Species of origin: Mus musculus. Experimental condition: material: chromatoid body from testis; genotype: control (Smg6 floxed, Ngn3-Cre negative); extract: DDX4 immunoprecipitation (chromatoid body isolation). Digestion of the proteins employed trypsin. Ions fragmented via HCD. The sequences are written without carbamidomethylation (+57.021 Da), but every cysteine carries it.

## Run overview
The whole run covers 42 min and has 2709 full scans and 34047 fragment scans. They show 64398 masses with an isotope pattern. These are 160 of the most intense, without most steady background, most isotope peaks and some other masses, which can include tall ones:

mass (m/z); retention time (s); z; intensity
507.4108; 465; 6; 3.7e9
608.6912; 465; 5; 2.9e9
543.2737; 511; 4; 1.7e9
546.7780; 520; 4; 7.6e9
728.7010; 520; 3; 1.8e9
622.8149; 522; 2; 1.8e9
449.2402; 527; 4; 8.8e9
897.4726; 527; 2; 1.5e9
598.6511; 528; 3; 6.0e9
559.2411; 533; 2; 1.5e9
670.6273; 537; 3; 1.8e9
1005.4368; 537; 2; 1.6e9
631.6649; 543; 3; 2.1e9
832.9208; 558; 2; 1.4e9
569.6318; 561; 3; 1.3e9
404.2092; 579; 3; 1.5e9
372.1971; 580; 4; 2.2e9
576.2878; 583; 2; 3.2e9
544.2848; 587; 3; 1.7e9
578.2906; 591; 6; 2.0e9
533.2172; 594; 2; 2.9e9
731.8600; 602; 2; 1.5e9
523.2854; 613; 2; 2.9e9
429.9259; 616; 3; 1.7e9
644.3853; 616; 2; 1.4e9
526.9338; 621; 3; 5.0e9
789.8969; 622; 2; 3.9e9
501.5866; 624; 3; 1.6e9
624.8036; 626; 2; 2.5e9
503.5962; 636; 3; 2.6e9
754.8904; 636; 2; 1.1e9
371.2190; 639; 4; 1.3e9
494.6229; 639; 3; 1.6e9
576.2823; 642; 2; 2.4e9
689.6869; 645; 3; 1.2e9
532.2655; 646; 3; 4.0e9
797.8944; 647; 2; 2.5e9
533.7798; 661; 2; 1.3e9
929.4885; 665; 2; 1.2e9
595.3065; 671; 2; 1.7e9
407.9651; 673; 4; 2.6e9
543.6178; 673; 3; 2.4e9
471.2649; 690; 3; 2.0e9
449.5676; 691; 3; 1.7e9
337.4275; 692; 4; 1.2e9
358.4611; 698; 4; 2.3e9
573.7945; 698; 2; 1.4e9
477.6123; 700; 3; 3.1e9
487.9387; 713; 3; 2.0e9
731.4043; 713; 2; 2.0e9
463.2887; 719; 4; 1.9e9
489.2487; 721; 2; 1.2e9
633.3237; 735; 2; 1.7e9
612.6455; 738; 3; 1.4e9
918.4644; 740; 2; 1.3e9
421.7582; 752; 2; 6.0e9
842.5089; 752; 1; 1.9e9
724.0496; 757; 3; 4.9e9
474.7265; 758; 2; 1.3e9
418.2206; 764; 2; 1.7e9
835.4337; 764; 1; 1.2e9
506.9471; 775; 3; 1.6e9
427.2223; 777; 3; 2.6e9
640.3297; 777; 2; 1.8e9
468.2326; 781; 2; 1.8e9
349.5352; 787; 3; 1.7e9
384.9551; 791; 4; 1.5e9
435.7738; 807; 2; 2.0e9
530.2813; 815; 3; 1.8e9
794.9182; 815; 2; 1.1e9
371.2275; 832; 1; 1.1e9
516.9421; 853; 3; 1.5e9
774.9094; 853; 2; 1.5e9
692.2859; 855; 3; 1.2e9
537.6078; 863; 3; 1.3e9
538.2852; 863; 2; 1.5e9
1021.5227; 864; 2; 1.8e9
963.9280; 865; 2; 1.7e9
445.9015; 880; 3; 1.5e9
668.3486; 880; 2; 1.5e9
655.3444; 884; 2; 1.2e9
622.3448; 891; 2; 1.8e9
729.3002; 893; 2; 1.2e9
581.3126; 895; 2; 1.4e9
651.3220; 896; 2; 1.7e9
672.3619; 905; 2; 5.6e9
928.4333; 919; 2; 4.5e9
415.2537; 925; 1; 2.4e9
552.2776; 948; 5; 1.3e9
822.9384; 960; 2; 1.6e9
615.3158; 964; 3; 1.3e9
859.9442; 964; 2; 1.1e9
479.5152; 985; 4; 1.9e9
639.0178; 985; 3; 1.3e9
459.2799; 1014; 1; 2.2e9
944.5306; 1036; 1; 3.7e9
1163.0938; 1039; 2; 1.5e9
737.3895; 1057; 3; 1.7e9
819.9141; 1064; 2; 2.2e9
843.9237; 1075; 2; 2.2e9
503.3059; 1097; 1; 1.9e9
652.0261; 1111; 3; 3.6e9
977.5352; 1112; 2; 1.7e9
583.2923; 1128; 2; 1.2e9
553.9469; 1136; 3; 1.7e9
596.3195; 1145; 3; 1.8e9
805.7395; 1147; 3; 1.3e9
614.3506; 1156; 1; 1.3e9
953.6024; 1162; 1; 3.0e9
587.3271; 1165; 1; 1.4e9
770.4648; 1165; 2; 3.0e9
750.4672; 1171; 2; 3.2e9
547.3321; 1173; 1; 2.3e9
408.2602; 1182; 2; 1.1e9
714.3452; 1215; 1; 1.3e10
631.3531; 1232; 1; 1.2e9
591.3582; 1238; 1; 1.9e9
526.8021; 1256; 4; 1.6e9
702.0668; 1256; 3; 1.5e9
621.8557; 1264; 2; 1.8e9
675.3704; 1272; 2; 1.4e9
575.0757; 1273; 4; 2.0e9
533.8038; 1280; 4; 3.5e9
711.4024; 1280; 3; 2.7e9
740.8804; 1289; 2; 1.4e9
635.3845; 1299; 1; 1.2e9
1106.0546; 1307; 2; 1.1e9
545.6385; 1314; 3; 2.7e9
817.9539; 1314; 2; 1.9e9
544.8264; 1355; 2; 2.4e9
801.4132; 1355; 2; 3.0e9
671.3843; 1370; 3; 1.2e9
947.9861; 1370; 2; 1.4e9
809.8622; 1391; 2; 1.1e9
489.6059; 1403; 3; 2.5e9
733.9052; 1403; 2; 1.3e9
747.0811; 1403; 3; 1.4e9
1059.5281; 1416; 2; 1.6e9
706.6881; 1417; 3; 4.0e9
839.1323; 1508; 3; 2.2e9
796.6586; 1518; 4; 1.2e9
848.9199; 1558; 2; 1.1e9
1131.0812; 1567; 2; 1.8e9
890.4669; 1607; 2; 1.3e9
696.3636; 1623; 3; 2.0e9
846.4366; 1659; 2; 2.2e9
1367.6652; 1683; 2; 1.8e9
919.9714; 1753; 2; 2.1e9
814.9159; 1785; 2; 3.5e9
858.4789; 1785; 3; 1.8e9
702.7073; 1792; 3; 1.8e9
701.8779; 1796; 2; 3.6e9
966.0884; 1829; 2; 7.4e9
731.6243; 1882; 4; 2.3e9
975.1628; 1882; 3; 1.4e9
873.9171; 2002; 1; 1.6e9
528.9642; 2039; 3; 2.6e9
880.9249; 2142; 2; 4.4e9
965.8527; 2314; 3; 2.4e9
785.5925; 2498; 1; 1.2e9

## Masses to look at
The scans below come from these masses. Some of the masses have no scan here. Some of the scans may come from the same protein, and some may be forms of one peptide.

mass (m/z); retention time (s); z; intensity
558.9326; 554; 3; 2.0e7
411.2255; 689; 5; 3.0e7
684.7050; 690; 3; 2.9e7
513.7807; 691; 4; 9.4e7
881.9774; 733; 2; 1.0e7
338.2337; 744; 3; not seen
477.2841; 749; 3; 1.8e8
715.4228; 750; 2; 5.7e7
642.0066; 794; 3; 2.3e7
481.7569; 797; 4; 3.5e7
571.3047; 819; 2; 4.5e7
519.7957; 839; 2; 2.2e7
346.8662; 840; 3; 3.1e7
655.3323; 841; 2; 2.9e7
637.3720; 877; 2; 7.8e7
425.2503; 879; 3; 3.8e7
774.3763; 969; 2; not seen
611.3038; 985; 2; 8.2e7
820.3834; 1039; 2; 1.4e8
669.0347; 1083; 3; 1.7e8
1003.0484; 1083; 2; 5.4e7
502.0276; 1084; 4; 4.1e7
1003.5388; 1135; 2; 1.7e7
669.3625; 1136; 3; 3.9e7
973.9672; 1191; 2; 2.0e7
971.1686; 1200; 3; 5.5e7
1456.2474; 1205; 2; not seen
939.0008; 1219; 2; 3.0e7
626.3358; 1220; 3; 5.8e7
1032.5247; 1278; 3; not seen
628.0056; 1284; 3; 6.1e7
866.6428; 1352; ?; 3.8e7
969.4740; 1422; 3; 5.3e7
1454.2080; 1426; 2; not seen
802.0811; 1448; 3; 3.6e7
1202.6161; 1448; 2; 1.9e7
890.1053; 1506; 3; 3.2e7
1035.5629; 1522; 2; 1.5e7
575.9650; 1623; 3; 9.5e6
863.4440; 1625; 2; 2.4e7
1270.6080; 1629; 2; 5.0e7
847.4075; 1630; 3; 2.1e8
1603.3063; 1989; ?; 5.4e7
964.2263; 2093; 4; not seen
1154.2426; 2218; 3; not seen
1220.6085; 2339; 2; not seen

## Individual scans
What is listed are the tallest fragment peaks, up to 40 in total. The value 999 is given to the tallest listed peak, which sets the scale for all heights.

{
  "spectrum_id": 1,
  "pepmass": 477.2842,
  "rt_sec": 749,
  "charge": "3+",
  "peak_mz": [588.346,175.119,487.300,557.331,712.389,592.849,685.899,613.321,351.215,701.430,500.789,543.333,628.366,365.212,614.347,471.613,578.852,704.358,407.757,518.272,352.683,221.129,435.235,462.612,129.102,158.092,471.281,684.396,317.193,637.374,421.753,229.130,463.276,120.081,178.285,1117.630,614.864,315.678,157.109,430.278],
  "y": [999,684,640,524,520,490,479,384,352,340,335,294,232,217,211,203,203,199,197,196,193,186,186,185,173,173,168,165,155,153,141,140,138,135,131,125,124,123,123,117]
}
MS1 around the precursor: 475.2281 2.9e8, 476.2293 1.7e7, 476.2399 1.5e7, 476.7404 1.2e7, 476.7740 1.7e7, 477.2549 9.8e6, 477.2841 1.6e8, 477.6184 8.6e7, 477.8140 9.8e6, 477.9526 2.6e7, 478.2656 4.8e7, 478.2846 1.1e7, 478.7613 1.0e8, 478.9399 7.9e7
Marked peaks: y1 175.119 | y3 317.193 | y4 430.278 | y5 487.300 | y6 588.346 | y7 701.430 | y11 1117.630 | y12(2+) 637.374 | b2(2+) 157.109 | b5(2+) 315.678 | b6(2+) 365.212 | b7(2+) 421.753 | b9(2+) 500.789 | b10(2+) 557.331 | b11(2+) 592.849 | b12(2+) 628.366 | y1-NH3 158.092 | y2-NH3 229.130 | b5-NH3 613.321 | b6-NH3 712.389 | b8-H2O(2+) 463.276 | precursor-H2O(3+) 471.281 | precursor-NH3(3+) 471.613
Interpretation: RRPYGVITGLAAR
Certainty: 99%
Source protein: UAP56-interacting factor (Fyttd1, Q91Z49)

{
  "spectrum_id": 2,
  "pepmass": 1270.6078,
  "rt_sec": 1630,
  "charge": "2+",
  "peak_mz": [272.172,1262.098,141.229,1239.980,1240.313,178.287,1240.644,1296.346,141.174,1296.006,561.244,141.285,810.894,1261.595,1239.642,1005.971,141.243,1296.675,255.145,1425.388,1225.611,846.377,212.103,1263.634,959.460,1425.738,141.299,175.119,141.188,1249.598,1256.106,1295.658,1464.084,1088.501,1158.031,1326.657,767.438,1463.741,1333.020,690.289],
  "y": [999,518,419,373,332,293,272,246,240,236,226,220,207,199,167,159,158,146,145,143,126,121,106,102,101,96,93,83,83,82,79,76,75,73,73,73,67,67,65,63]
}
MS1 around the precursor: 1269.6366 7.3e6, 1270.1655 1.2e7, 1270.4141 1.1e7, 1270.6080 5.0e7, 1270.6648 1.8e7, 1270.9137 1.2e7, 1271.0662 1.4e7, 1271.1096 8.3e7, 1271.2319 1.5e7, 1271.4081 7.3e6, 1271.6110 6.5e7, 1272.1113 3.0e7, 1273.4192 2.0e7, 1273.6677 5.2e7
Marked peaks: y1 175.119 | y2 272.172 | y4 561.244 | y5 690.289 | y7 846.377 | y8 959.460 | y9 1088.501 | y13(2+) 810.894 | y16(2+) 1005.971 | y2-NH3 255.145 | y11-NH3 1326.657 | precursor-H2O(2+) 1261.595 | precursor-NH3(2+) 1262.098
Interpretation: LISSENFENYVRELGVECEPR
Certainty: 90%
Source protein: Fatty acid-binding protein 9 (Fabp9, O08716)

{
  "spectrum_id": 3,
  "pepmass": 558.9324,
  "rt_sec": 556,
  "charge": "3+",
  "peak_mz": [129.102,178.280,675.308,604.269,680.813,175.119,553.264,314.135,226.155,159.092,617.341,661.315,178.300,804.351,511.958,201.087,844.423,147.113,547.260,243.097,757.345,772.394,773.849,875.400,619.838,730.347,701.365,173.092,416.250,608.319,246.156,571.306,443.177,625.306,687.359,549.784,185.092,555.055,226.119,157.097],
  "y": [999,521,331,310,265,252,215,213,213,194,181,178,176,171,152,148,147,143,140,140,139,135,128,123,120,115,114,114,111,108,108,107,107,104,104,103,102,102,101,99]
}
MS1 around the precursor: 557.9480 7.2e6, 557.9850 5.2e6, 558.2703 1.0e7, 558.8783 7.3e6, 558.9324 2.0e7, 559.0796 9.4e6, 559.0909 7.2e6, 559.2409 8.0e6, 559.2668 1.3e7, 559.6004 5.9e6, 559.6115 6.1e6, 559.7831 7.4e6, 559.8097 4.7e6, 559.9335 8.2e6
Marked peaks: y1 175.119 | y2 246.156 | y5 617.341 | y13(2+) 773.849 | precursor-NH3(3+) 553.264 | immonium W 159.092
Interpretation: KANEDAENWENKAR
Certainty: 90%
Source protein: Testis-specific gene 10 protein (Tsga10, Q6NY15)

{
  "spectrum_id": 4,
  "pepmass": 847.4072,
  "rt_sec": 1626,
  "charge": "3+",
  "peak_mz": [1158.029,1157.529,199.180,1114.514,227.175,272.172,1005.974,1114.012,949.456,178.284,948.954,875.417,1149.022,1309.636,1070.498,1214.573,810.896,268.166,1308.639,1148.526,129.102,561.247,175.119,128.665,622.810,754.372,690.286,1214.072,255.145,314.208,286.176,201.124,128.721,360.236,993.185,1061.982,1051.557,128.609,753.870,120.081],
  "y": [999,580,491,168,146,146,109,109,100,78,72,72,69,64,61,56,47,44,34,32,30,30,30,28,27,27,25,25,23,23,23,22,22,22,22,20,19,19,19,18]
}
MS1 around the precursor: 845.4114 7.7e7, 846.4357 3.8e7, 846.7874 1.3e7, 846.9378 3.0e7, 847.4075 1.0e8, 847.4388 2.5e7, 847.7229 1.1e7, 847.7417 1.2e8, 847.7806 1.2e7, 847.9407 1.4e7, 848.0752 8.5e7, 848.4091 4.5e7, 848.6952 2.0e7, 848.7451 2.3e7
Same neutral mass as scan 2, in a different charge state and at about the same time. Recurring here: scan 2's y1, y2, y4, y5, y13(2+) and y16(2+).
Marked peaks: y1 175.119 | y2 272.172 | y4 561.247 | y5 690.286 | y10(2+) 622.810 | y12(2+) 753.870 | y13(2+) 810.896 | y14(2+) 875.417 | y15(2+) 948.954 | y16(2+) 1005.974 | y18(2+) 1114.012 | y19(2+) 1157.529 | y20(2+) 1214.072 | b2 227.175 | b3 314.208 | b18(2+) 1070.498 | y2-NH3 255.145 | y19-H2O(2+) 1148.526 | y19-NH3(2+) 1149.022 | b18-NH3(2+) 1061.982 | a2 199.180 | IS internal 201.124 | immonium F 120.081 | y12(2+) M+1 754.372 | y15(2+) M+1 949.456 | y18(2+) M+1 1114.514 | y19(2+) M+1 1158.029 | y20(2+) M+1 1214.573
Interpretation: LISSENFENYVRELGVECEPR
Certainty: 99%
Source protein: Fatty acid-binding protein 9 (Fabp9, O08716)

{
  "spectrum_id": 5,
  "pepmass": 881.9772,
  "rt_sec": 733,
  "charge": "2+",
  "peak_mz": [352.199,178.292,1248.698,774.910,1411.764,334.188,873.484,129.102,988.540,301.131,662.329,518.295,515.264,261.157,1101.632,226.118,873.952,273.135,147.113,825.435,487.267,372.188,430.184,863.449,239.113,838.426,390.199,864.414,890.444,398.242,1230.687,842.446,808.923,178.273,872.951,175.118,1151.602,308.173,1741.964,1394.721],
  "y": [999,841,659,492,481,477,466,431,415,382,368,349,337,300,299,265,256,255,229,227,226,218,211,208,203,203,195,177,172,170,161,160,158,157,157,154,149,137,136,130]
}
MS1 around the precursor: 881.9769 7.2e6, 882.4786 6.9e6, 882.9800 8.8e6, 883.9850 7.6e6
Marked peaks: y1 147.113 | y2 261.157 | y3 390.199 | y4 518.295 | y8 988.540 | y9 1101.632 | y10 1248.698 | y11 1411.764 | y12(2+) 774.910 | y13(2+) 825.435 | b3 352.199 | b4 515.264 | b5 662.329 | b7 890.444 | b13(2+) 808.923 | y1-H2O 129.102 | y3-H2O 372.188 | y10-H2O 1230.687 | y11-NH3 1394.721 | b3-H2O 334.188 | a4 487.267 | TH internal 239.113 | HY-CO internal 273.135 | HY internal 301.131
Interpretation: ITHYFIDLNKKENK
Certainty: 99%
Source protein: Phytanoyl-CoA hydroxylase-interacting protein-like (Phyhipl, Q8BGT8)

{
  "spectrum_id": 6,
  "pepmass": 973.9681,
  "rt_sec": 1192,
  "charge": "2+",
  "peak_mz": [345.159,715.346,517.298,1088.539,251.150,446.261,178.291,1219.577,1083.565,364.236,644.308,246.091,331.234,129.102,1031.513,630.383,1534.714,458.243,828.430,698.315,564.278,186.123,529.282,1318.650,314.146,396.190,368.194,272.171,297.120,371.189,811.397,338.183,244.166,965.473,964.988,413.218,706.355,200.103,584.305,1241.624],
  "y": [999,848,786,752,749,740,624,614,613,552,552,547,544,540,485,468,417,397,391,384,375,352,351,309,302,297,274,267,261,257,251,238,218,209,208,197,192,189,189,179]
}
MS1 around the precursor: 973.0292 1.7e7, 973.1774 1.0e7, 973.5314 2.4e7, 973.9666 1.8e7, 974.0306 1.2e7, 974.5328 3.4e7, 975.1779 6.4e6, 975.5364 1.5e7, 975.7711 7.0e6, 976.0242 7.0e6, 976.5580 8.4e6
Marked peaks: y2 338.183 | y4 564.278 | y6 706.355 | y9 1031.513 | y10 1088.539 | y11 1219.577 | y12 1318.650 | y14 1534.714 | b2 200.103 | b3 314.146 | b4 413.218 | y13-H2O(2+) 715.346 | b3-NH3 297.120 | b4-NH3 396.190
Interpretation: QANVSEVMGPVEAAPEYR
Certainty: 99%
Source protein: U4/U6 small nuclear ribonucleoprotein Prp31 (Prpf31, Q8CCF0)

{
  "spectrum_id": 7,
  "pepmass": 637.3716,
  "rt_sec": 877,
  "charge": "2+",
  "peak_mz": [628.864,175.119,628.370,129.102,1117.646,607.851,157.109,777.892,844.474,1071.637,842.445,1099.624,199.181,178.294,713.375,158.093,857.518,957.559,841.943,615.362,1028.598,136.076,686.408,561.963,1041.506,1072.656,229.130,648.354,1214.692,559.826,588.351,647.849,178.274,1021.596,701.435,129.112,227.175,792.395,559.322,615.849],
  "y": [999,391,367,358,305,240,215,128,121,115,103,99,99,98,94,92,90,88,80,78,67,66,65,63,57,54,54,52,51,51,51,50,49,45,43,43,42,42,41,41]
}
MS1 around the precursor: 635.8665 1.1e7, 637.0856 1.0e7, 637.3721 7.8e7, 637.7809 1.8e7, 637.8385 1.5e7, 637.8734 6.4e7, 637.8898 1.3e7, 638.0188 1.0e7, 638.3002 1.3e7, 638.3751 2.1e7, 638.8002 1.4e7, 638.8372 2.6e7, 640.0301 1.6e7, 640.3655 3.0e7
Relative to scan 1, the neutral mass is about 156.10 Da lighter. Recurring here: that scan's y1, y6, y7 and y11. Shifted by that mass, divided by the ion's charge: scan 1's y12(2+) to 559.322 (y11(2+) here).
Marked peaks: y1 175.119 | y6 588.351 | y7 701.435 | y9 857.518 | y11 1117.646 | y11(2+) 559.322 | b6 686.408 | b8 844.474 | b9 957.559 | b10 1028.598 | b11 1099.624 | y1-H2O 157.109 | y1-NH3 158.093 | y2-NH3 229.130 | a1 129.112 | a11 1071.637 | precursor-H2O(2+) 628.370 | precursor-NH3(2+) 628.864 | immonium Y 136.076 | y11(2+) M+1 559.826
Interpretation: RPYGVITGLAAR
Certainty: 99%
Source protein: UAP56-interacting factor (Fyttd1, Q91Z49)

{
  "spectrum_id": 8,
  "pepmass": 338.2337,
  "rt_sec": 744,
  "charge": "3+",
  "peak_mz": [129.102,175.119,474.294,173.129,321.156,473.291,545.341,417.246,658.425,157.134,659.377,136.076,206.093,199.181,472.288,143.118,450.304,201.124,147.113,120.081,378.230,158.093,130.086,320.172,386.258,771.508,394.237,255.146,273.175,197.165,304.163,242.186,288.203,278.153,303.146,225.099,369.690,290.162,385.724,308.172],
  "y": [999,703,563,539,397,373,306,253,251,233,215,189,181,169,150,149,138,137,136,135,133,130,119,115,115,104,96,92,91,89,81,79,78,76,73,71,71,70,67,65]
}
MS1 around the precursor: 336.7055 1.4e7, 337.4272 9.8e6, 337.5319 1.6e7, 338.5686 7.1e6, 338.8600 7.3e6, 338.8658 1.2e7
Marked peaks: y1 175.119 | y2 304.163 | y3 417.246 | y4 545.341 | y4(2+) 273.175 | y5 658.425 | y6 771.508 | y6(2+) 386.258 | y7(2+) 450.304 | b2 242.186 | y1-NH3 158.093
Interpretation: LKLLKLER
Certainty: 99%
Source protein: 26S proteasome regulatory subunit 4 (Psmc1, P62192)

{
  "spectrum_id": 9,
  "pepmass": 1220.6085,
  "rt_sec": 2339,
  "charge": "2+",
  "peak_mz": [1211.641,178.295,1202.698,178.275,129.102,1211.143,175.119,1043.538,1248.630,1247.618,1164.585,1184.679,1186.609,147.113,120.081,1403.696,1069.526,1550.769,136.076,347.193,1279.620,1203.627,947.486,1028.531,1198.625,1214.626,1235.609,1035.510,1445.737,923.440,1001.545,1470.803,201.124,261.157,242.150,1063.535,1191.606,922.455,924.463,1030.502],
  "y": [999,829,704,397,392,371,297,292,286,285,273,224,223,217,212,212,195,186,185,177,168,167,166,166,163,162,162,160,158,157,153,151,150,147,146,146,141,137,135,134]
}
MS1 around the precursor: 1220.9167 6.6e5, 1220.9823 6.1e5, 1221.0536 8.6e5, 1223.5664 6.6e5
Marked peaks: -
Interpretation: no confident match

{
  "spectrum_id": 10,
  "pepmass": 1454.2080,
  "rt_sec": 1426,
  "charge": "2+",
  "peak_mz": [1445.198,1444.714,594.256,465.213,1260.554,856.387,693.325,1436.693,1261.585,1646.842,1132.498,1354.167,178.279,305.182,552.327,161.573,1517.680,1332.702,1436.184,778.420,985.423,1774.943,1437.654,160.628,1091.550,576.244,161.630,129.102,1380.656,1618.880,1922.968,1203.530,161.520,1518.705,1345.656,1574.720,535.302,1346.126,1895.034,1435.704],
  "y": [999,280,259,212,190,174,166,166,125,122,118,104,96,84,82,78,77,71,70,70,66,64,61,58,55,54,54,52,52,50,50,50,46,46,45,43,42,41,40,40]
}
Marked peaks: y3 305.182 | y4 465.213 | y5 594.256 | y6 693.325 | y7 856.387 | y8 985.423 | y9 1132.498 | y10 1203.530 | y11 1260.554 | y14 1574.720 | y25(2+) 1354.167 | b5 552.327 | b7 778.420 | b10 1091.550 | b13 1332.702 | b26(2+) 1380.656 | y1-H2O 129.102 | y5-H2O 576.244 | y25-NH3(2+) 1345.656 | b5-NH3 535.302 | precursor-H2O(2+) 1444.714 | precursor-NH3(2+) 1445.198
Interpretation: QAPVRPEQGQGLANSIGAFEYVECSAK as its M+1 isotope
Certainty: 99%
Source protein: RIKEN cDNA 4930544G11 gene (4930544G11Rik, Q9CR99)

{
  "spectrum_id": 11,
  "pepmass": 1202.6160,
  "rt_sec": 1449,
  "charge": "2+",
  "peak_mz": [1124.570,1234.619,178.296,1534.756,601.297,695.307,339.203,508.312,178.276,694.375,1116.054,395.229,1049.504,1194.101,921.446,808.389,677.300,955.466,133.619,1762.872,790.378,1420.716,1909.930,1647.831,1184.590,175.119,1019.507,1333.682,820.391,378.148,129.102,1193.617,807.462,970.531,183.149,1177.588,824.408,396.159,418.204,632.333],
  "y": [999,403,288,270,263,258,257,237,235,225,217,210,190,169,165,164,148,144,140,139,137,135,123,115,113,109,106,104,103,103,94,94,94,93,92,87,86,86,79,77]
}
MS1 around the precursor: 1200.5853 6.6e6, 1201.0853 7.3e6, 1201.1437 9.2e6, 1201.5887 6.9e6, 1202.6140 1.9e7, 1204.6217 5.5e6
Marked peaks: y1 175.119 | y3 418.204 | y5 632.333 | y7 820.391 | y8 921.446 | y9 1049.504 | y10 1177.588 | y11 1234.619 | y12 1333.682 | y13 1420.716 | y14 1534.756 | y15 1647.831 | y16 1762.872 | y17 1909.930 | y17(2+) 955.466 | y18(2+) 1019.507 | y20(2+) 1124.570 | y20-NH3(2+) 1116.054 | a2 129.102 | precursor-H2O(2+) 1193.617 | precursor-NH3(2+) 1194.101 | PLQ internal 339.203 | PLQFD internal 601.297
Interpretation: GVPLQFDINSVGKQTGMTLNER
Certainty: 99%
Source protein: UAP56-interacting factor (Fyttd1, Q91Z49)

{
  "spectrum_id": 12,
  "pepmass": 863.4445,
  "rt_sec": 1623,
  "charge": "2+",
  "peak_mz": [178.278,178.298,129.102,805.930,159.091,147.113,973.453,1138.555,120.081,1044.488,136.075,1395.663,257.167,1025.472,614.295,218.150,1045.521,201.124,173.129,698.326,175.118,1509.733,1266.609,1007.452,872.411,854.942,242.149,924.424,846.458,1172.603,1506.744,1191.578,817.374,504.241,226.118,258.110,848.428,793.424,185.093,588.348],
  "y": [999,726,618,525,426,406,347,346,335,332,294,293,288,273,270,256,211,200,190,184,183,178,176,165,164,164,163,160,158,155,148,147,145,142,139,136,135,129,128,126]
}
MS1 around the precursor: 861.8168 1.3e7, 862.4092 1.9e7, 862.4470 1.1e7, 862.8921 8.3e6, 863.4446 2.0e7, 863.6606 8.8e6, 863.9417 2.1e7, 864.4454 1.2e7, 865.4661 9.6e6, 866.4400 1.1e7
Marked peaks: y1 147.113 | y2 218.150 | y13(2+) 805.930 | b5 614.295 | b7 924.424 | b8 1025.472 | b9 1138.555 | b10 1266.609 | b11 1395.663 | b11(2+) 698.326 | y1-H2O 129.102 | b8-H2O 1007.452 | b8-H2O(2+) 504.241 | a2 201.124 | precursor-NH3(2+) 854.942 | immonium F 120.081 | immonium Y 136.075
Interpretation: DLRNDFYTIQELAK
Certainty: 99%
Source protein: RIKEN cDNA 4930544G11 gene (4930544G11Rik, Q9CR99)

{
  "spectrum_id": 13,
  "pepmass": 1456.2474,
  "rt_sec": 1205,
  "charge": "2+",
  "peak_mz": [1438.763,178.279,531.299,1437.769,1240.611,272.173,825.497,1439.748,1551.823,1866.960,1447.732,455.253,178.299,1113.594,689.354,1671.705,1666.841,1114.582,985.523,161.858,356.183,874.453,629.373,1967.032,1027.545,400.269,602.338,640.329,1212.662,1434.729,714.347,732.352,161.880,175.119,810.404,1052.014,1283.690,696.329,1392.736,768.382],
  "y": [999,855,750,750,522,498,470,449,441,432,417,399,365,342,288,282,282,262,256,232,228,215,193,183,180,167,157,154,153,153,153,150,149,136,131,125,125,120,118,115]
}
Marked peaks: y1 175.119 | y2 272.173 | y3 400.269 | y5 629.373 | y7 825.497 | y8 985.523 | y9 1113.594 | y10 1212.662 | y11 1283.690 | y13 1437.769 | y14 1551.823 | y15 1666.841 | y17 1866.960 | b8 732.352 | b8-H2O 714.347 | b11-H2O 1027.545 | b12-H2O 1114.582 | precursor-NH3(2+) 1447.732 | y13 M+1 1438.763
Interpretation: TSTTNGGILTVSIDNPGAVQCPVTQKPR
Certainty: 99%
Source protein: UAP56-interacting factor (Fyttd1, Q91Z49)

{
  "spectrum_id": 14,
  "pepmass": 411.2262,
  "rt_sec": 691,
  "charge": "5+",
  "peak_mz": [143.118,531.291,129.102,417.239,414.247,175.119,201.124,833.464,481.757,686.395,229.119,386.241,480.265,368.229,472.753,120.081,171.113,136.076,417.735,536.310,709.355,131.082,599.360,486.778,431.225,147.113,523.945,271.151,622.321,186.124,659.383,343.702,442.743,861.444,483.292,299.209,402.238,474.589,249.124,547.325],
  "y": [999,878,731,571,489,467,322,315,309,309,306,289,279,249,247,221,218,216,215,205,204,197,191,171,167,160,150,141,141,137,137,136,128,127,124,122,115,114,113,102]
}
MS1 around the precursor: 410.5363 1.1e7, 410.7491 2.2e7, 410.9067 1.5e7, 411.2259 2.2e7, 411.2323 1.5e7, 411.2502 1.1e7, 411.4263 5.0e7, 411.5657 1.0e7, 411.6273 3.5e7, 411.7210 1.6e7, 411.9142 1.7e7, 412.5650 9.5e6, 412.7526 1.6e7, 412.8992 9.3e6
Marked peaks: y1 175.119 | y4 531.291 | y5 659.383 | y7 861.444 | y7(2+) 431.225 | y12(3+) 480.265 | y13(3+) 523.945 | b2 186.124 | b3 299.209 | b4 386.241 | b5 483.292 | b8(2+) 442.743 | b4-H2O 368.229
Interpretation: KGISPMNRPPLSDKNIER
Certainty: 99%
Source protein: UAP56-interacting factor (Fyttd1, Q91Z49)

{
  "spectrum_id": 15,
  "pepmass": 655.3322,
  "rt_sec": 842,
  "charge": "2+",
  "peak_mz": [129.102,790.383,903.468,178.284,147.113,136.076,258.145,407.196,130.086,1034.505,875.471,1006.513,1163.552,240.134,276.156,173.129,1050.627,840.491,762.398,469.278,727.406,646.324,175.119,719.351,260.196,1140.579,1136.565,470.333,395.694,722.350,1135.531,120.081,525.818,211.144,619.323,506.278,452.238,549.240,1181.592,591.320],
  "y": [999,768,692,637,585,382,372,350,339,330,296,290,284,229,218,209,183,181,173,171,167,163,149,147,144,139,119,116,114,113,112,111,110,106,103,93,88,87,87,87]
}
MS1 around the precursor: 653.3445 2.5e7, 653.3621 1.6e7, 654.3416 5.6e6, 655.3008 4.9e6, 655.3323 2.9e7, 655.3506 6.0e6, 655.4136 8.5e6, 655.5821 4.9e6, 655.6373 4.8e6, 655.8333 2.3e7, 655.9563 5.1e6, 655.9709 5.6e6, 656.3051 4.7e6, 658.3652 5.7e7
Marked peaks: y1 147.113 | y2 276.156 | y3 407.196 | y5 591.320 | y8 875.471 | b4 549.240 | b6 719.351 | b7 790.383 | b7(2+) 395.694 | b8 903.468 | b8(2+) 452.238 | b9 1034.505 | b10 1163.552 | y1-H2O 129.102 | y1-NH3 130.086 | y2-H2O 258.145 | a9 1006.513 | precursor-H2O(2+) 646.324 | immonium Y 136.076
Interpretation: YRDNVAALMEK
Certainty: 99%
Source protein: Serine/threonine-protein kinase VRK1 (Vrk1, Q80X41)

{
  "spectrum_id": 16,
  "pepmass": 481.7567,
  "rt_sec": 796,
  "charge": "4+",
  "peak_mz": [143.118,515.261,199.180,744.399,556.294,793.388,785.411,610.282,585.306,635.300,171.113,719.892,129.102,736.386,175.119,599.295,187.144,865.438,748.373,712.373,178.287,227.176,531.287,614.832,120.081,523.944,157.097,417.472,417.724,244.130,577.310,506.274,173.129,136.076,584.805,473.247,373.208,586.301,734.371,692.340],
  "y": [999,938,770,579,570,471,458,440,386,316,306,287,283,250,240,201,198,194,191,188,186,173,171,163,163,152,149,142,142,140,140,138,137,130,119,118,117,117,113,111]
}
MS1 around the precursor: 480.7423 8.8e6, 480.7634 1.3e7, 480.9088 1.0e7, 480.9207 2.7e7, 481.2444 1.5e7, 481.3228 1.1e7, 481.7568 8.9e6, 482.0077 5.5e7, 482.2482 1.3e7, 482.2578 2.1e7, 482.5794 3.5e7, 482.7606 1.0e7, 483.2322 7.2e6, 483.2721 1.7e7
Compared with scan 14, this peptide measures about 128.10 Da lighter. The peaks in common include that scan's y1, y4 and y13(3+). Moved by the same mass: that scan's b3 to 171.113 (b2 here).
Marked peaks: y1 175.119 | y4 531.287 | y12(2+) 719.892 | y13(2+) 785.411 | y13(3+) 523.944 | y14(3+) 556.294 | y14(4+) 417.472 | y15(3+) 585.306 | b2 171.113 | a2 143.118 | y14(4+) M+1 417.724
Interpretation: GISPMNRPPLSDKNIER
Certainty: 90%
Source protein: UAP56-interacting factor (Fyttd1, Q91Z49)

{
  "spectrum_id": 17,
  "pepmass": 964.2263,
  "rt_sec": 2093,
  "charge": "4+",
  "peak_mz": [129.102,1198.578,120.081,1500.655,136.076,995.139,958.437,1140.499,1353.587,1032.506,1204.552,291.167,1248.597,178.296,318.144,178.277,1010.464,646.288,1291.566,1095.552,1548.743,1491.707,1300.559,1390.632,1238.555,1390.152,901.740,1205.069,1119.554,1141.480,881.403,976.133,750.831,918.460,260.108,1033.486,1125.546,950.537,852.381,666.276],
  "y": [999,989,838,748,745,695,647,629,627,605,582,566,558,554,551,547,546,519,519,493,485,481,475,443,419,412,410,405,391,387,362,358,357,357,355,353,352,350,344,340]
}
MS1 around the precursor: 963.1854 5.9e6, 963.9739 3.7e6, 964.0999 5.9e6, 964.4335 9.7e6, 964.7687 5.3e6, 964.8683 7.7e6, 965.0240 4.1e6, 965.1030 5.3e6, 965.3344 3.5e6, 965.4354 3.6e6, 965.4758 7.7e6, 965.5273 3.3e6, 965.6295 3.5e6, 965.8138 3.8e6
Marked peaks: y22(2+) 1248.597 | y25(3+) 918.460 | y28(2+) 1491.707 | y29(3+) 1032.506 | y1-H2O 129.102 | y19-NH3(2+) 1125.546 | immonium F 120.081
Interpretation: GITNLCVIGGDGSLTGADTFRSEWSDLLNDLQKDGK as its M+1 isotope
Certainty: 50%
Not ruled out: GITNLCVIGGDGSLTGADTFRSEWSDLLN[+0.9840]DLQKDGK, 5%
Either deamidation, or the instrument picked a heavier isotope.
Source protein: ATP-dependent 6-phosphofructokinase, muscle type (Pfkm, P47857), if the peptide is right

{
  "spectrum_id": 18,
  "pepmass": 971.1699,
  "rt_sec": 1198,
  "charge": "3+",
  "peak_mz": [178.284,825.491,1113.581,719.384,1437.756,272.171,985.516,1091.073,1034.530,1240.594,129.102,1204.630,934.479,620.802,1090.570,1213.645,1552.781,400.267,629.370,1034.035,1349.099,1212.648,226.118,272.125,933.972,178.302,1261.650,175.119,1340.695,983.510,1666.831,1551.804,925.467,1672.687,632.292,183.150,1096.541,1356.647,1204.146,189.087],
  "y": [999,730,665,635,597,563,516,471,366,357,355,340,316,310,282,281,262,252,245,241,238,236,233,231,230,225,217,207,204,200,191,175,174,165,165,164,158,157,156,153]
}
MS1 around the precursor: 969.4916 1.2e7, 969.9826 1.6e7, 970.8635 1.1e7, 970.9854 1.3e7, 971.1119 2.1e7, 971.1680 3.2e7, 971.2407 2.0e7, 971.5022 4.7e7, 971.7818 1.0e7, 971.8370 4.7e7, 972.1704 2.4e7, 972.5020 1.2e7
Same neutral mass as scan 13, in a different charge state and at about the same time. Shared peaks include scan 13's y5, y7, y8, y9, y10, y13, y14 and y15.
Marked peaks: y1 175.119 | y2 272.171 | y3 400.267 | y5 629.370 | y7 825.491 | y8 985.516 | y9 1113.581 | y10 1212.648 | y12 1340.695 | y13 1437.756 | y13(2+) 719.384 | y14 1551.804 | y15 1666.831 | y17(2+) 933.972 | y18(2+) 983.510 | y19(2+) 1034.035 | y20(2+) 1090.570 | y23(2+) 1204.146 | b2 189.087 | y9-NH3 1096.541 | y17-NH3(2+) 925.467 | b3-H2O 272.125 | PGA internal 226.118 | y17(2+) M+1 934.479 | y19(2+) M+1 1034.530 | y20(2+) M+1 1091.073 | y10 M+1 1213.645
Interpretation: TSTTNGGILTVSIDNPGAVQCPVTQKPR
Certainty: 99%
Source protein: UAP56-interacting factor (Fyttd1, Q91Z49)

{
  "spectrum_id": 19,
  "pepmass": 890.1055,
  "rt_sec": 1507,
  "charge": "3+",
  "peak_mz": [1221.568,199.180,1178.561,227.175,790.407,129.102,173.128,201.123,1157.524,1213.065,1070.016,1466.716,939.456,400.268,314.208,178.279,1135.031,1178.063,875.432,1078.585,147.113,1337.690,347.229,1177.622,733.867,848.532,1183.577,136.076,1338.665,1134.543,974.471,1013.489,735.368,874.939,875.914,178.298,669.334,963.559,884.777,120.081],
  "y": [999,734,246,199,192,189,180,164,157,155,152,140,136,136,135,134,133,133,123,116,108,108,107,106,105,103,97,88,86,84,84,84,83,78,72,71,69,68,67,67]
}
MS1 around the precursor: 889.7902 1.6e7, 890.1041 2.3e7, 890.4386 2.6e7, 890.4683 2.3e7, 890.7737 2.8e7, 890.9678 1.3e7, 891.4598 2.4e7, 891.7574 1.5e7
Relative to scan 2, this peptide measures about 128.09 Da heavier. Moved by the same mass, divided by the ion's charge: that scan's y2 to 400.268 (y3 here), y7 to 974.471 (y8 here), y13(2+) to 874.939 (y14(2+) here), y16(2+) to 1070.016 (y17(2+) here).
Marked peaks: y1 147.113 | y3 400.268 | y8 974.471 | y14(2+) 874.939 | y15(2+) 939.456 | y17(2+) 1070.016 | y18(2+) 1134.543 | y19(2+) 1178.063 | y20(2+) 1221.568 | b2 227.175 | b3 314.208 | b19(2+) 1135.031 | y1-H2O 129.102 | y20-NH3(2+) 1213.065 | a2 199.180 | IS-CO internal 173.128 | IS internal 201.123 | immonium F 120.081 | immonium Y 136.076 | y19(2+) M+1 1178.561
Interpretation: LISSENFENYVRELGVECEPRK
Certainty: 90%
Source protein: Fatty acid-binding protein 9 (Fabp9, O08716)

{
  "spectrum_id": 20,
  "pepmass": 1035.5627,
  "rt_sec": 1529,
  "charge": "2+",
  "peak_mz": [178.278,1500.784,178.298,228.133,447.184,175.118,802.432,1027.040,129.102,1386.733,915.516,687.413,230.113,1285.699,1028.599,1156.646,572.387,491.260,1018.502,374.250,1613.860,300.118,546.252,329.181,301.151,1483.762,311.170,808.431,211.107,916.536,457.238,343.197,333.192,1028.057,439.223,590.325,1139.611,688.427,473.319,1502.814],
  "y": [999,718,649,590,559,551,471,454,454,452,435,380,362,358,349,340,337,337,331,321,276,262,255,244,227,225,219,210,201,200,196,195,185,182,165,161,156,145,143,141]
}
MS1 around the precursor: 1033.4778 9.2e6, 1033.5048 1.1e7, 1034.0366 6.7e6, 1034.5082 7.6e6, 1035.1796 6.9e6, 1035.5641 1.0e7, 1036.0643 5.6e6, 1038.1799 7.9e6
Marked peaks: y1 175.118 | y3 374.250 | y4 473.319 | y5 572.387 | y6 687.413 | y7 802.432 | y8 915.516 | y9 1028.599 | y10 1156.646 | y11 1285.699 | y12 1386.733 | y13 1500.784 | y14 1613.860 | b2 228.133 | b3 329.181 | b4 457.238 | y10-NH3 1139.611 | y13-NH3 1483.762 | b2-NH3 211.107 | b3-H2O 311.170 | b4-H2O 439.223 | precursor-NH3(2+) 1027.040 | QT internal 230.113 | TQL internal 343.197
Interpretation: VQTQLNTEQLIDDVVAKR
Certainty: 99%
Source protein: UAP56-interacting factor (Fyttd1, Q91Z49)

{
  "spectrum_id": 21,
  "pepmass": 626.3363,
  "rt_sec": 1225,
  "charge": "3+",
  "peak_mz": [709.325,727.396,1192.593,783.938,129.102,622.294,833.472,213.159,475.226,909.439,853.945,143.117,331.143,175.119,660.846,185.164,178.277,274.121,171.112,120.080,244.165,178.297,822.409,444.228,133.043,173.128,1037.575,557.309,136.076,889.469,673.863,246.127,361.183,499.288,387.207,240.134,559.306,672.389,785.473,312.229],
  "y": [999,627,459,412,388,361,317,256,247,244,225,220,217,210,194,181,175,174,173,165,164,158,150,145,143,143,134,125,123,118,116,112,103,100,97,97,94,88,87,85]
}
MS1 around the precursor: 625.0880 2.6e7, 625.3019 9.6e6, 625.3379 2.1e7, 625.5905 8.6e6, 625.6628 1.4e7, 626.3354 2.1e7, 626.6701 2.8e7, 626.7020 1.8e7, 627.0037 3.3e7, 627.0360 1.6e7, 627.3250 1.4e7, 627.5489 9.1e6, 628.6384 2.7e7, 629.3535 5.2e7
Marked peaks: y1 175.119 | y3 361.183 | y4 475.226 | y5 622.294 | y6 709.325 | y7 822.409 | y8 909.439 | y11 1192.593 | y12(2+) 660.846 | y15(2+) 853.945 | y16(2+) 889.469 | b2 171.112 | b3 331.143 | b4 444.228 | b5 557.309 | b10-H2O 1037.575 | a2 143.117 | CL-CO internal 246.127 | CL internal 274.121 | CLI internal 387.207 | immonium F 120.080 | immonium C(cam) 133.043
Interpretation: VACLIKPSVSISFNGER
Certainty: 99%
Source protein: Fatty acid-binding protein 9 (Fabp9, O08716)

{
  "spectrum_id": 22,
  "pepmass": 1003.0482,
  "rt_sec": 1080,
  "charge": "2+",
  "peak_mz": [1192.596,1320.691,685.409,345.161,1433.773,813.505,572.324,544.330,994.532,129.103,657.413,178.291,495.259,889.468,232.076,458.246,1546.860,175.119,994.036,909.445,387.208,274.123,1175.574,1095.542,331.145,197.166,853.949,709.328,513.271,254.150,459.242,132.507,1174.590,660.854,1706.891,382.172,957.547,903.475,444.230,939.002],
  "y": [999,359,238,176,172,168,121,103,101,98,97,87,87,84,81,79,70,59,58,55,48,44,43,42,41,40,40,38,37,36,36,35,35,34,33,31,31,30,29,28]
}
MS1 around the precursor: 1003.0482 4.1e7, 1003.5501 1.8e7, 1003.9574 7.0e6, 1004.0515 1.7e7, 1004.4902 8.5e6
Relative to scan 21, this peptide measures about 128.09 Da heavier. Shared peaks include that scan's y1, y6, y8, y11, y12(2+), y15(2+) and y16(2+). Moved by the same mass: scan 21's b3 to 459.242 (b4 here), b4 to 572.324 (b5 here), b5 to 685.409 (b6 here).
Marked peaks: y1 175.119 | y6 709.328 | y8 909.445 | y10 1095.542 | y11 1192.596 | y12 1320.691 | y12(2+) 660.854 | y13 1433.773 | y14 1546.860 | y15 1706.891 | y15(2+) 853.949 | y16(2+) 889.468 | y17(2+) 939.002 | b4 459.242 | b5 572.324 | b6 685.409 | b7 813.505 | y11-H2O 1174.590 | y11-NH3 1175.574 | a5 544.330 | a6 657.413 | precursor-H2O(2+) 994.036 | precursor-NH3(2+) 994.532 | AC internal 232.076 | CL internal 274.123 | VAC internal 331.145 | ACL internal 345.161 | CLI internal 387.208 | VACL internal 444.230 | ACLI internal 458.246
Interpretation: KVACLIKPSVSISFNGER
Certainty: 99%
Source protein: Fatty acid-binding protein 9 (Fabp9, O08716)

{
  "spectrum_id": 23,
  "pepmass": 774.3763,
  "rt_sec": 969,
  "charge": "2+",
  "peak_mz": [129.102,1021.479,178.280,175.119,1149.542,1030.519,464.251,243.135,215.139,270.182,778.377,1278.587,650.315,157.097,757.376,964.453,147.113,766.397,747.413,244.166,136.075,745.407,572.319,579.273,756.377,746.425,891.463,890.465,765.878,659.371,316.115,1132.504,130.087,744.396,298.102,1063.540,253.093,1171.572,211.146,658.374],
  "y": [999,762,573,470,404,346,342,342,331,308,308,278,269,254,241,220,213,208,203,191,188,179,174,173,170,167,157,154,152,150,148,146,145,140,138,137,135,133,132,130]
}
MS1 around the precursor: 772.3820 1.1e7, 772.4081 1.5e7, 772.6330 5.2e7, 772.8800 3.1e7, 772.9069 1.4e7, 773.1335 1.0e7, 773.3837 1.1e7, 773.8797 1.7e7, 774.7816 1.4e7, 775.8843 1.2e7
Marked peaks: y1 175.119 | y4 464.251 | y5 579.273 | y6 650.315 | y7 778.377 | y8 964.453 | y9 1021.479 | y10 1149.542 | y11 1278.587 | b2 157.097 | b3 270.182 | y10-NH3 1132.504 | a2 129.102 | precursor-NH3(2+) 765.878 | LE-CO internal 215.139 | LE internal 243.135
Interpretation: GVLEQGWQADSTTR
Certainty: 99%
Source protein: COP9 signalosome complex subunit 8 (Cops8, Q8VBV7)

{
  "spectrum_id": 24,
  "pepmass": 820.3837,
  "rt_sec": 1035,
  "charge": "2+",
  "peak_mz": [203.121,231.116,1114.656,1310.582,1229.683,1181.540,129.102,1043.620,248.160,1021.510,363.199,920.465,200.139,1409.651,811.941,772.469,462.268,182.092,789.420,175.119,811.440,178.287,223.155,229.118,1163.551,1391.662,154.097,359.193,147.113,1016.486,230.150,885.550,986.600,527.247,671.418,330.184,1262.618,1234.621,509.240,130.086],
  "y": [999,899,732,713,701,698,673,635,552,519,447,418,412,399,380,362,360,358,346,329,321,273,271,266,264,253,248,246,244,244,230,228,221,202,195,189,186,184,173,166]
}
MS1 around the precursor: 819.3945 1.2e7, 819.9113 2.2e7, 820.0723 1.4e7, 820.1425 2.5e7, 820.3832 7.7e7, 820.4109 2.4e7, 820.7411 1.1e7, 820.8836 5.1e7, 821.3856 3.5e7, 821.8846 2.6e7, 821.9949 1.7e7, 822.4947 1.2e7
Marked peaks: y1 175.119 | y3 363.199 | y4 462.268 | y7 789.420 | y8 920.465 | y9 1021.510 | y10 1181.540 | y11 1310.582 | y12 1409.651 | b2 231.116 | b3 330.184 | a2 203.121 | VE internal 229.118
Interpretation: MVVECTMNNVVSTR
Certainty: 99%
Source protein: Fatty acid-binding protein 9 (Fabp9, O08716)

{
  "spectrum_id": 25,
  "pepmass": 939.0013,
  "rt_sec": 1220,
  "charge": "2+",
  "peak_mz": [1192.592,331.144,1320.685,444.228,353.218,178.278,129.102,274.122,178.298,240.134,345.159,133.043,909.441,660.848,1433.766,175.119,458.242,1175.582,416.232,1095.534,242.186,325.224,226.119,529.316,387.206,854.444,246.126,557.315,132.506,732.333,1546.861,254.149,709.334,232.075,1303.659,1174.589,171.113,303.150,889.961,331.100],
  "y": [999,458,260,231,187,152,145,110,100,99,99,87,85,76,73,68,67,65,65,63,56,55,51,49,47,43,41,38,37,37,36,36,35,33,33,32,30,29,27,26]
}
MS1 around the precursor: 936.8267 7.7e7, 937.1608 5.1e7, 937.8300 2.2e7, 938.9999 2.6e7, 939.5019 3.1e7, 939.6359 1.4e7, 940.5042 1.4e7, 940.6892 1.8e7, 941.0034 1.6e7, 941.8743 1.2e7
The same neutral mass as scan 21, at another charge and at about the same time. Shared peaks include that scan's b3, b4, b5, y1, y6, y8, y11 and y12(2+).
Marked peaks: y1 175.119 | y6 709.334 | y8 909.441 | y10 1095.534 | y11 1192.592 | y12 1320.685 | y12(2+) 660.848 | y13 1433.766 | y14 1546.861 | b2 171.113 | b3 331.144 | b4 444.228 | b5 557.315 | y11-H2O 1174.589 | y11-NH3 1175.582 | y12-NH3 1303.659 | a3 303.150 | a4 416.232 | a5 529.316 | AC internal 232.075 | IK internal 242.186 | CL-CO internal 246.126 | CL internal 274.122 | ACL internal 345.159 | CLI internal 387.206 | ACLI internal 458.242 | immonium C(cam) 133.043
Interpretation: VACLIKPSVSISFNGER
Certainty: 99%
Source protein: Fatty acid-binding protein 9 (Fabp9, O08716)

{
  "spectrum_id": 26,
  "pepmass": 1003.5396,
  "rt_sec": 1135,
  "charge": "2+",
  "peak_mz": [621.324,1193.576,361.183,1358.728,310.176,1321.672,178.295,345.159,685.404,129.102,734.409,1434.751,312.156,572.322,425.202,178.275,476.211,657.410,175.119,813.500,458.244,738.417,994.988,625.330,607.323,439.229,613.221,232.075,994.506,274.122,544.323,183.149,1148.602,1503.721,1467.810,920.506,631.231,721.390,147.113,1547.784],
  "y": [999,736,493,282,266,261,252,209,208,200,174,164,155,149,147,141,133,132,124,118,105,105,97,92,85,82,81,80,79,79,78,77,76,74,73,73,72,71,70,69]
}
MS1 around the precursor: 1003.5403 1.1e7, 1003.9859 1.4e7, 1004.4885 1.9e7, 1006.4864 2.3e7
Relative to scan 22, the neutral mass is about 0.98 Da heavier. Recurring here: that scan's b5, b6, b7 and y1. Shifted by that mass: that scan's y11 to 1193.576, y12 to 1321.672, y13 to 1434.751.
Marked peaks: y1 175.119 | y3 361.183 | y4 476.211 | y11 1193.576 | y12 1321.672 | y13 1434.751 | b5 572.322 | b6 685.404 | b7 813.500 | a5 544.323 | a6 657.410 | ACL internal 345.159 | ACLI internal 458.244
Interpretation: KVACLIKPSVSISFN[+0.9840]GER
Certainty: 90%
Source protein: Fatty acid-binding protein 9 (Fabp9, O08716)

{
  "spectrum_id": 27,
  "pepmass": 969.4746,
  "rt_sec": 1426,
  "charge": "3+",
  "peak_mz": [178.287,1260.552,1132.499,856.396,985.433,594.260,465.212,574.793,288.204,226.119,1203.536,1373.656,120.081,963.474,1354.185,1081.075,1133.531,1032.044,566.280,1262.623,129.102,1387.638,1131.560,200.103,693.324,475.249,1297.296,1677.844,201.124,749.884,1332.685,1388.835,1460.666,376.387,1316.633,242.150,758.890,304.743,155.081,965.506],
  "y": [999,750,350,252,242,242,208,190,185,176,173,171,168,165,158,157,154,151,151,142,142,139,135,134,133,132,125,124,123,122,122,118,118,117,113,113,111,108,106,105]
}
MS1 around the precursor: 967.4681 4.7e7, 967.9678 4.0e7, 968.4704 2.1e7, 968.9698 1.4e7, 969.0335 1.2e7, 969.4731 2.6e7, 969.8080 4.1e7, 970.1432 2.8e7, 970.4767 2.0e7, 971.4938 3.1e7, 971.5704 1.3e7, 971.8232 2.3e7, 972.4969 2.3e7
Marked peaks: y4 465.212 | y5 594.260 | y6 693.324 | y7 856.396 | y8 985.433 | y9 1132.499 | y10 1203.536 | y11 1260.552 | y12 1373.656 | y13 1460.666 | y25(2+) 1354.185 | b2 200.103 | b11(2+) 574.793 | b13 1332.685 | y1-H2O 129.102 | y2-NH3 201.124 | b11-NH3 1131.560 | b11-NH3(2+) 566.280 | b15-NH3(2+) 758.890 | precursor-H2O(3+) 963.474 | GLA internal 242.150 | immonium F 120.081
Interpretation: QAPVRPEQGQGLANSIGAFEYVECSAK
Certainty: 99%
Source protein: RIKEN cDNA 4930544G11 gene (4930544G11Rik, Q9CR99)

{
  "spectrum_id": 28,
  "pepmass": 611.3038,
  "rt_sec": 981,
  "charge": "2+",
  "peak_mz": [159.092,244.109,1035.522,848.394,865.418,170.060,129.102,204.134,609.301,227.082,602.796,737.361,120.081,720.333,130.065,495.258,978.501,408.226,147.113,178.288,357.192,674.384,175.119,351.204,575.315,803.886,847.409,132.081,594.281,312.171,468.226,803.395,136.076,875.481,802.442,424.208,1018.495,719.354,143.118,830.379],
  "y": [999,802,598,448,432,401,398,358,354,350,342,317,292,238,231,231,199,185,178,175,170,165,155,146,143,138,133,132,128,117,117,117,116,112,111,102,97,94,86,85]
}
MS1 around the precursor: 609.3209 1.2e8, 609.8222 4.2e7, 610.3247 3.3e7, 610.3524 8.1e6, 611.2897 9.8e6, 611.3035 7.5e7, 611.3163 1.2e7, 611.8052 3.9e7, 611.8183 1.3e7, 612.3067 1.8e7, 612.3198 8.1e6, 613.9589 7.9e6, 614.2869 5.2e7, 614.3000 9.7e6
Marked peaks: y1 147.113 | y2 204.134 | y3 351.204 | y4 408.226 | y5 495.258 | y6 609.301 | y7 737.361 | y8 865.418 | y9 978.501 | y10 1035.522 | b2 244.109 | b3 357.192 | y1-H2O 129.102 | y7-H2O 719.354 | y7-NH3 720.333 | y8-H2O 847.409 | y8-NH3 848.394 | y8-H2O(2+) 424.208 | y10-NH3 1018.495 | b4-NH3 468.226 | precursor-NH3(2+) 602.796 | immonium F 120.081 | immonium W 159.092
Interpretation: WGIQQNSGFGK
Certainty: 99%
Source protein: UAP56-interacting factor (Fyttd1, Q91Z49)

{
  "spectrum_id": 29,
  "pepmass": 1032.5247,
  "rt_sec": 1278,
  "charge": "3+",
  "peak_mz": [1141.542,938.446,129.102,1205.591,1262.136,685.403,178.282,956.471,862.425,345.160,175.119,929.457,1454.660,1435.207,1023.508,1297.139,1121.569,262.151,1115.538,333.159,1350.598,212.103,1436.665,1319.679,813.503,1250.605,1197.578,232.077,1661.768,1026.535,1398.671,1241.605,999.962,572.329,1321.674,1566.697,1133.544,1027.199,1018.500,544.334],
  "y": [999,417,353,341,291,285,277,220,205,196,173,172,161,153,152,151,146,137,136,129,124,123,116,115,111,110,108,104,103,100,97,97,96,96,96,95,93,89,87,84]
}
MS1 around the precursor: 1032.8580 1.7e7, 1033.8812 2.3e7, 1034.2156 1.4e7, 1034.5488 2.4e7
Marked peaks: y1 175.119 | y8 862.425 | y18(2+) 999.962 | y21(2+) 1141.542 | y22(2+) 1205.591 | y23(2+) 1262.136 | y25(2+) 1398.671 | y26(3+) 956.471 | b5 572.329 | b6 685.403 | b7 813.503 | a5 544.334 | precursor-NH3(3+) 1026.535 | ACL internal 345.160
Interpretation: KVACLIKPSVSISFNGERMDIQAGSACR as its M+1 isotope
Certainty: 90%
Source protein: Fatty acid-binding protein 9 (Fabp9, O08716)

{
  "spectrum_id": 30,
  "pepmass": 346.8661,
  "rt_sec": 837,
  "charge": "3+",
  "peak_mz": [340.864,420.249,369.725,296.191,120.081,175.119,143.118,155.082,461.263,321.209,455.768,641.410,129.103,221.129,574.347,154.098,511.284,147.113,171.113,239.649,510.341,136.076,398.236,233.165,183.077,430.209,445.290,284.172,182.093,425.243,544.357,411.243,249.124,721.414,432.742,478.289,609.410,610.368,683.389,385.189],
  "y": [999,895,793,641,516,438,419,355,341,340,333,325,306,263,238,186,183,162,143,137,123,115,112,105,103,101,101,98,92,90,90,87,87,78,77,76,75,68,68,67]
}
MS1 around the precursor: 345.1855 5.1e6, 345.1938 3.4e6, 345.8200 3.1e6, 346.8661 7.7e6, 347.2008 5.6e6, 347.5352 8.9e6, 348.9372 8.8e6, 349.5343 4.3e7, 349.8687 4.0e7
Marked peaks: y1 175.119 | y3 478.289 | y3(2+) 239.649 | y4(2+) 296.191 | y5(2+) 369.725 | y6(2+) 420.249 | y7(2+) 455.768 | b7(2+) 432.742 | y3-NH3 461.263 | y4-NH3 574.347 | y5-NH3 721.414 | y6-H2O(2+) 411.243 | b2-H2O 182.093 | b2-NH3 183.077 | b4-H2O 430.209 | precursor-H2O(3+) 340.864 | TF-CO internal 221.129 | TF internal 249.124 | immonium F 120.081
Interpretation: QATFLFRR
Certainty: 99%
Source protein: UAP56-interacting factor (Fyttd1, Q91Z49)

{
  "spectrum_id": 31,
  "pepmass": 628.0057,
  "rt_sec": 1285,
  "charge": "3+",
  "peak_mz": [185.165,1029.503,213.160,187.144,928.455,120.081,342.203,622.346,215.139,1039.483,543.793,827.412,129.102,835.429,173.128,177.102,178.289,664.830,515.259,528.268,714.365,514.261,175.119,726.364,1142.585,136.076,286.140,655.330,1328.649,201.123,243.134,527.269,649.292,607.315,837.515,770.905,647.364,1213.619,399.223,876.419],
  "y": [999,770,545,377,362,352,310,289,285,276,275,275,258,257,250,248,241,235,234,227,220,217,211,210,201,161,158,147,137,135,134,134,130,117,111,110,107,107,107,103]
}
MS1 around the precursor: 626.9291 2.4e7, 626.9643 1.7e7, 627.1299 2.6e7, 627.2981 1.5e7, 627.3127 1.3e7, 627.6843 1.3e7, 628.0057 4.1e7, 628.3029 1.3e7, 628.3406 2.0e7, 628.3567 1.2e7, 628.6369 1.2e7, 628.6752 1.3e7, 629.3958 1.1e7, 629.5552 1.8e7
Marked peaks: y1 175.119 | y4 527.269 | y5 655.330 | y6 726.364 | y7 827.412 | y8 928.455 | y9 1029.503 | y9(2+) 515.259 | y10 1142.585 | y11 1213.619 | y11(2+) 607.315 | y12 1328.649 | y12(2+) 664.830 | y13(2+) 714.365 | y14(2+) 770.905 | y15(2+) 835.429 | b2 213.160 | b3 342.203 | a2 185.165 | IT-CO internal 187.144 | IT internal 215.139 | EI internal 243.134 | VDA internal 286.140 | IVDA internal 399.223
Interpretation: IVEIVDAITTTAQSHQR
Certainty: 99%
Source protein: ATP-dependent 6-phosphofructokinase, muscle type (Pfkm, P47857)

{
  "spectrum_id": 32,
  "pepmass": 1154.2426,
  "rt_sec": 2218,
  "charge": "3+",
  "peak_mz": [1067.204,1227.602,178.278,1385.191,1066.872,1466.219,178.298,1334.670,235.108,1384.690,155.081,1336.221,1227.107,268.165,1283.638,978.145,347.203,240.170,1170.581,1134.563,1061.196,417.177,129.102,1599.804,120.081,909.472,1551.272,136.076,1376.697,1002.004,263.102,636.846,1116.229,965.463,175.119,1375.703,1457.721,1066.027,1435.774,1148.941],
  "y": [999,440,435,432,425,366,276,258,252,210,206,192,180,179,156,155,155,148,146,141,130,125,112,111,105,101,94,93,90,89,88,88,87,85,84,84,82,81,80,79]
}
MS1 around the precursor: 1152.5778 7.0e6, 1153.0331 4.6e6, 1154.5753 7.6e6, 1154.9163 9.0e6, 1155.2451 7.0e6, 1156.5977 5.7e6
Marked peaks: y1 175.119 | y3 347.203 | y11(2+) 636.846 | y17(2+) 1002.004 | y18(2+) 1066.027 | y19(2+) 1134.563 | y21(2+) 1227.107 | y22(2+) 1283.638 | y24(2+) 1384.690 | y25(2+) 1466.219 | y27(2+) 1551.272 | y28(2+) 1599.804 | y28(3+) 1066.872 | b2 263.102 | b4 417.177 | y25-NH3(2+) 1457.721 | a2 235.108 | PGI internal 268.165 | immonium F 120.081 | immonium Y 136.076 | y28(3+) M+1 1067.204 | y21(2+) M+1 1227.602 | y24(2+) M+1 1385.191
Interpretation: DFPGIYTTINAHQWSETVQPIMEALRDATR
Certainty: 90%
Source protein: COP9 signalosome complex subunit 8 (Cops8, Q8VBV7)

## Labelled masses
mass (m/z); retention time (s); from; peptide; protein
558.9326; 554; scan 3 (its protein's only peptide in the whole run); KANEDAENWENKAR; Tsga10 (rests on one peptide)
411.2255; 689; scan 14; KGISPMNRPPLSDKNIER; Fyttd1
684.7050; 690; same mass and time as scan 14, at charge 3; KGISPMNRPPLSDKNIER; Fyttd1
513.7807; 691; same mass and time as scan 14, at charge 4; KGISPMNRPPLSDKNIER; Fyttd1
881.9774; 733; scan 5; ITHYFIDLNKKENK; Phyhipl
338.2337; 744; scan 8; LKLLKLER; Psmc1
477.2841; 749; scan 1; RRPYGVITGLAAR; Fyttd1
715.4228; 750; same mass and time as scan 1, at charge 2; RRPYGVITGLAAR; Fyttd1
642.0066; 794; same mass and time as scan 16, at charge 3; GISPMNRPPLSDKNIER; Fyttd1
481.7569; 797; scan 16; GISPMNRPPLSDKNIER; Fyttd1
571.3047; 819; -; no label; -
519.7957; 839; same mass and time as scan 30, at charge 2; QATFLFRR; Fyttd1
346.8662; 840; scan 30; QATFLFRR; Fyttd1
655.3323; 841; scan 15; YRDNVAALMEK; Vrk1
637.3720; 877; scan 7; RPYGVITGLAAR; Fyttd1
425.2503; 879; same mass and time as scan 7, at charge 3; RPYGVITGLAAR; Fyttd1
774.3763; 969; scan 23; GVLEQGWQADSTTR; Cops8
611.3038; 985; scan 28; WGIQQNSGFGK; Fyttd1
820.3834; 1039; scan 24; MVVECTMNNVVSTR; Fabp9
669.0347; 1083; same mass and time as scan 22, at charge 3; KVACLIKPSVSISFNGER; Fabp9
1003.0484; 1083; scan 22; KVACLIKPSVSISFNGER; Fabp9
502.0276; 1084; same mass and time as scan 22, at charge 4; KVACLIKPSVSISFNGER; Fabp9
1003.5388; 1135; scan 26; KVACLIKPSVSISFN[+0.9840]GER; Fabp9
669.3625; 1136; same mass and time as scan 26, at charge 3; KVACLIKPSVSISFN[+0.9840]GER; Fabp9
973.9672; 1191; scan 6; QANVSEVMGPVEAAPEYR; Prpf31
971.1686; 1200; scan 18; TSTTNGGILTVSIDNPGAVQCPVTQKPR; Fyttd1
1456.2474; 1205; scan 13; TSTTNGGILTVSIDNPGAVQCPVTQKPR; Fyttd1
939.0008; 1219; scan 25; VACLIKPSVSISFNGER; Fabp9
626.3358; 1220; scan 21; VACLIKPSVSISFNGER; Fabp9
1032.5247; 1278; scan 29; KVACLIKPSVSISFNGERMDIQAGSACR as its M+1 isotope; Fabp9
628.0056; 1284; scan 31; IVEIVDAITTTAQSHQR; Pfkm
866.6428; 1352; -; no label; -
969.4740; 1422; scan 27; QAPVRPEQGQGLANSIGAFEYVECSAK; RIKEN cDNA 4930544G11 gene (Q9CR99)
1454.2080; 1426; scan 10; QAPVRPEQGQGLANSIGAFEYVECSAK as its M+1 isotope; RIKEN cDNA 4930544G11 gene (Q9CR99)
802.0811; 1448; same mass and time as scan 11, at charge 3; GVPLQFDINSVGKQTGMTLNER; Fyttd1
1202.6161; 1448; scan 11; GVPLQFDINSVGKQTGMTLNER; Fyttd1
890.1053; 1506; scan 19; LISSENFENYVRELGVECEPRK; Fabp9
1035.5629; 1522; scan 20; VQTQLNTEQLIDDVVAKR; Fyttd1
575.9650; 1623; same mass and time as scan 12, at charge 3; DLRNDFYTIQELAK; RIKEN cDNA 4930544G11 gene (Q9CR99)
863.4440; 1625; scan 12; DLRNDFYTIQELAK; RIKEN cDNA 4930544G11 gene (Q9CR99)
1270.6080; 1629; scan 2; LISSENFENYVRELGVECEPR; Fabp9
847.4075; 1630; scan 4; LISSENFENYVRELGVECEPR; Fabp9
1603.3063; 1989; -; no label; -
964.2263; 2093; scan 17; GITNLCVIGGDGSLTGADTFRSEWSDLLNDLQKDGK as its M+1 isotope (only a guess); Pfkm, if the peptide is right
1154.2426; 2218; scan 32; DFPGIYTTINAHQWSETVQPIMEALRDATR; Cops8
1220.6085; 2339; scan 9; no label; -

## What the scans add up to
- Scans 1, 7, 11, 13, 14, 16, 18, 20, 28 and 30: 9 peptides of UAP56-interacting factor (Fyttd1, Q91Z49). These scans cover residues 71-81, 95-107, 114-131, 187-194, 198-215, 221-248 and 272-293 of its 317 residues.
- Scans 2, 4, 19, 21, 22, 24, 25, 26 and 29: 6 peptides of Fatty acid-binding protein 9 (Fabp9, O08716). These scans cover residues 11-59 and 114-127 of its 132 residues.
- Scans 10, 12 and 27: 2 peptides of RIKEN cDNA 4930544G11 gene (4930544G11Rik, Q9CR99). These scans cover residues 120-133 and 136-162 of its 193 residues.
- Scans 23 and 32: 2 peptides of COP9 signalosome complex subunit 8 (Cops8, Q8VBV7). These scans cover residues 85-114 and 147-160 of its 209 residues.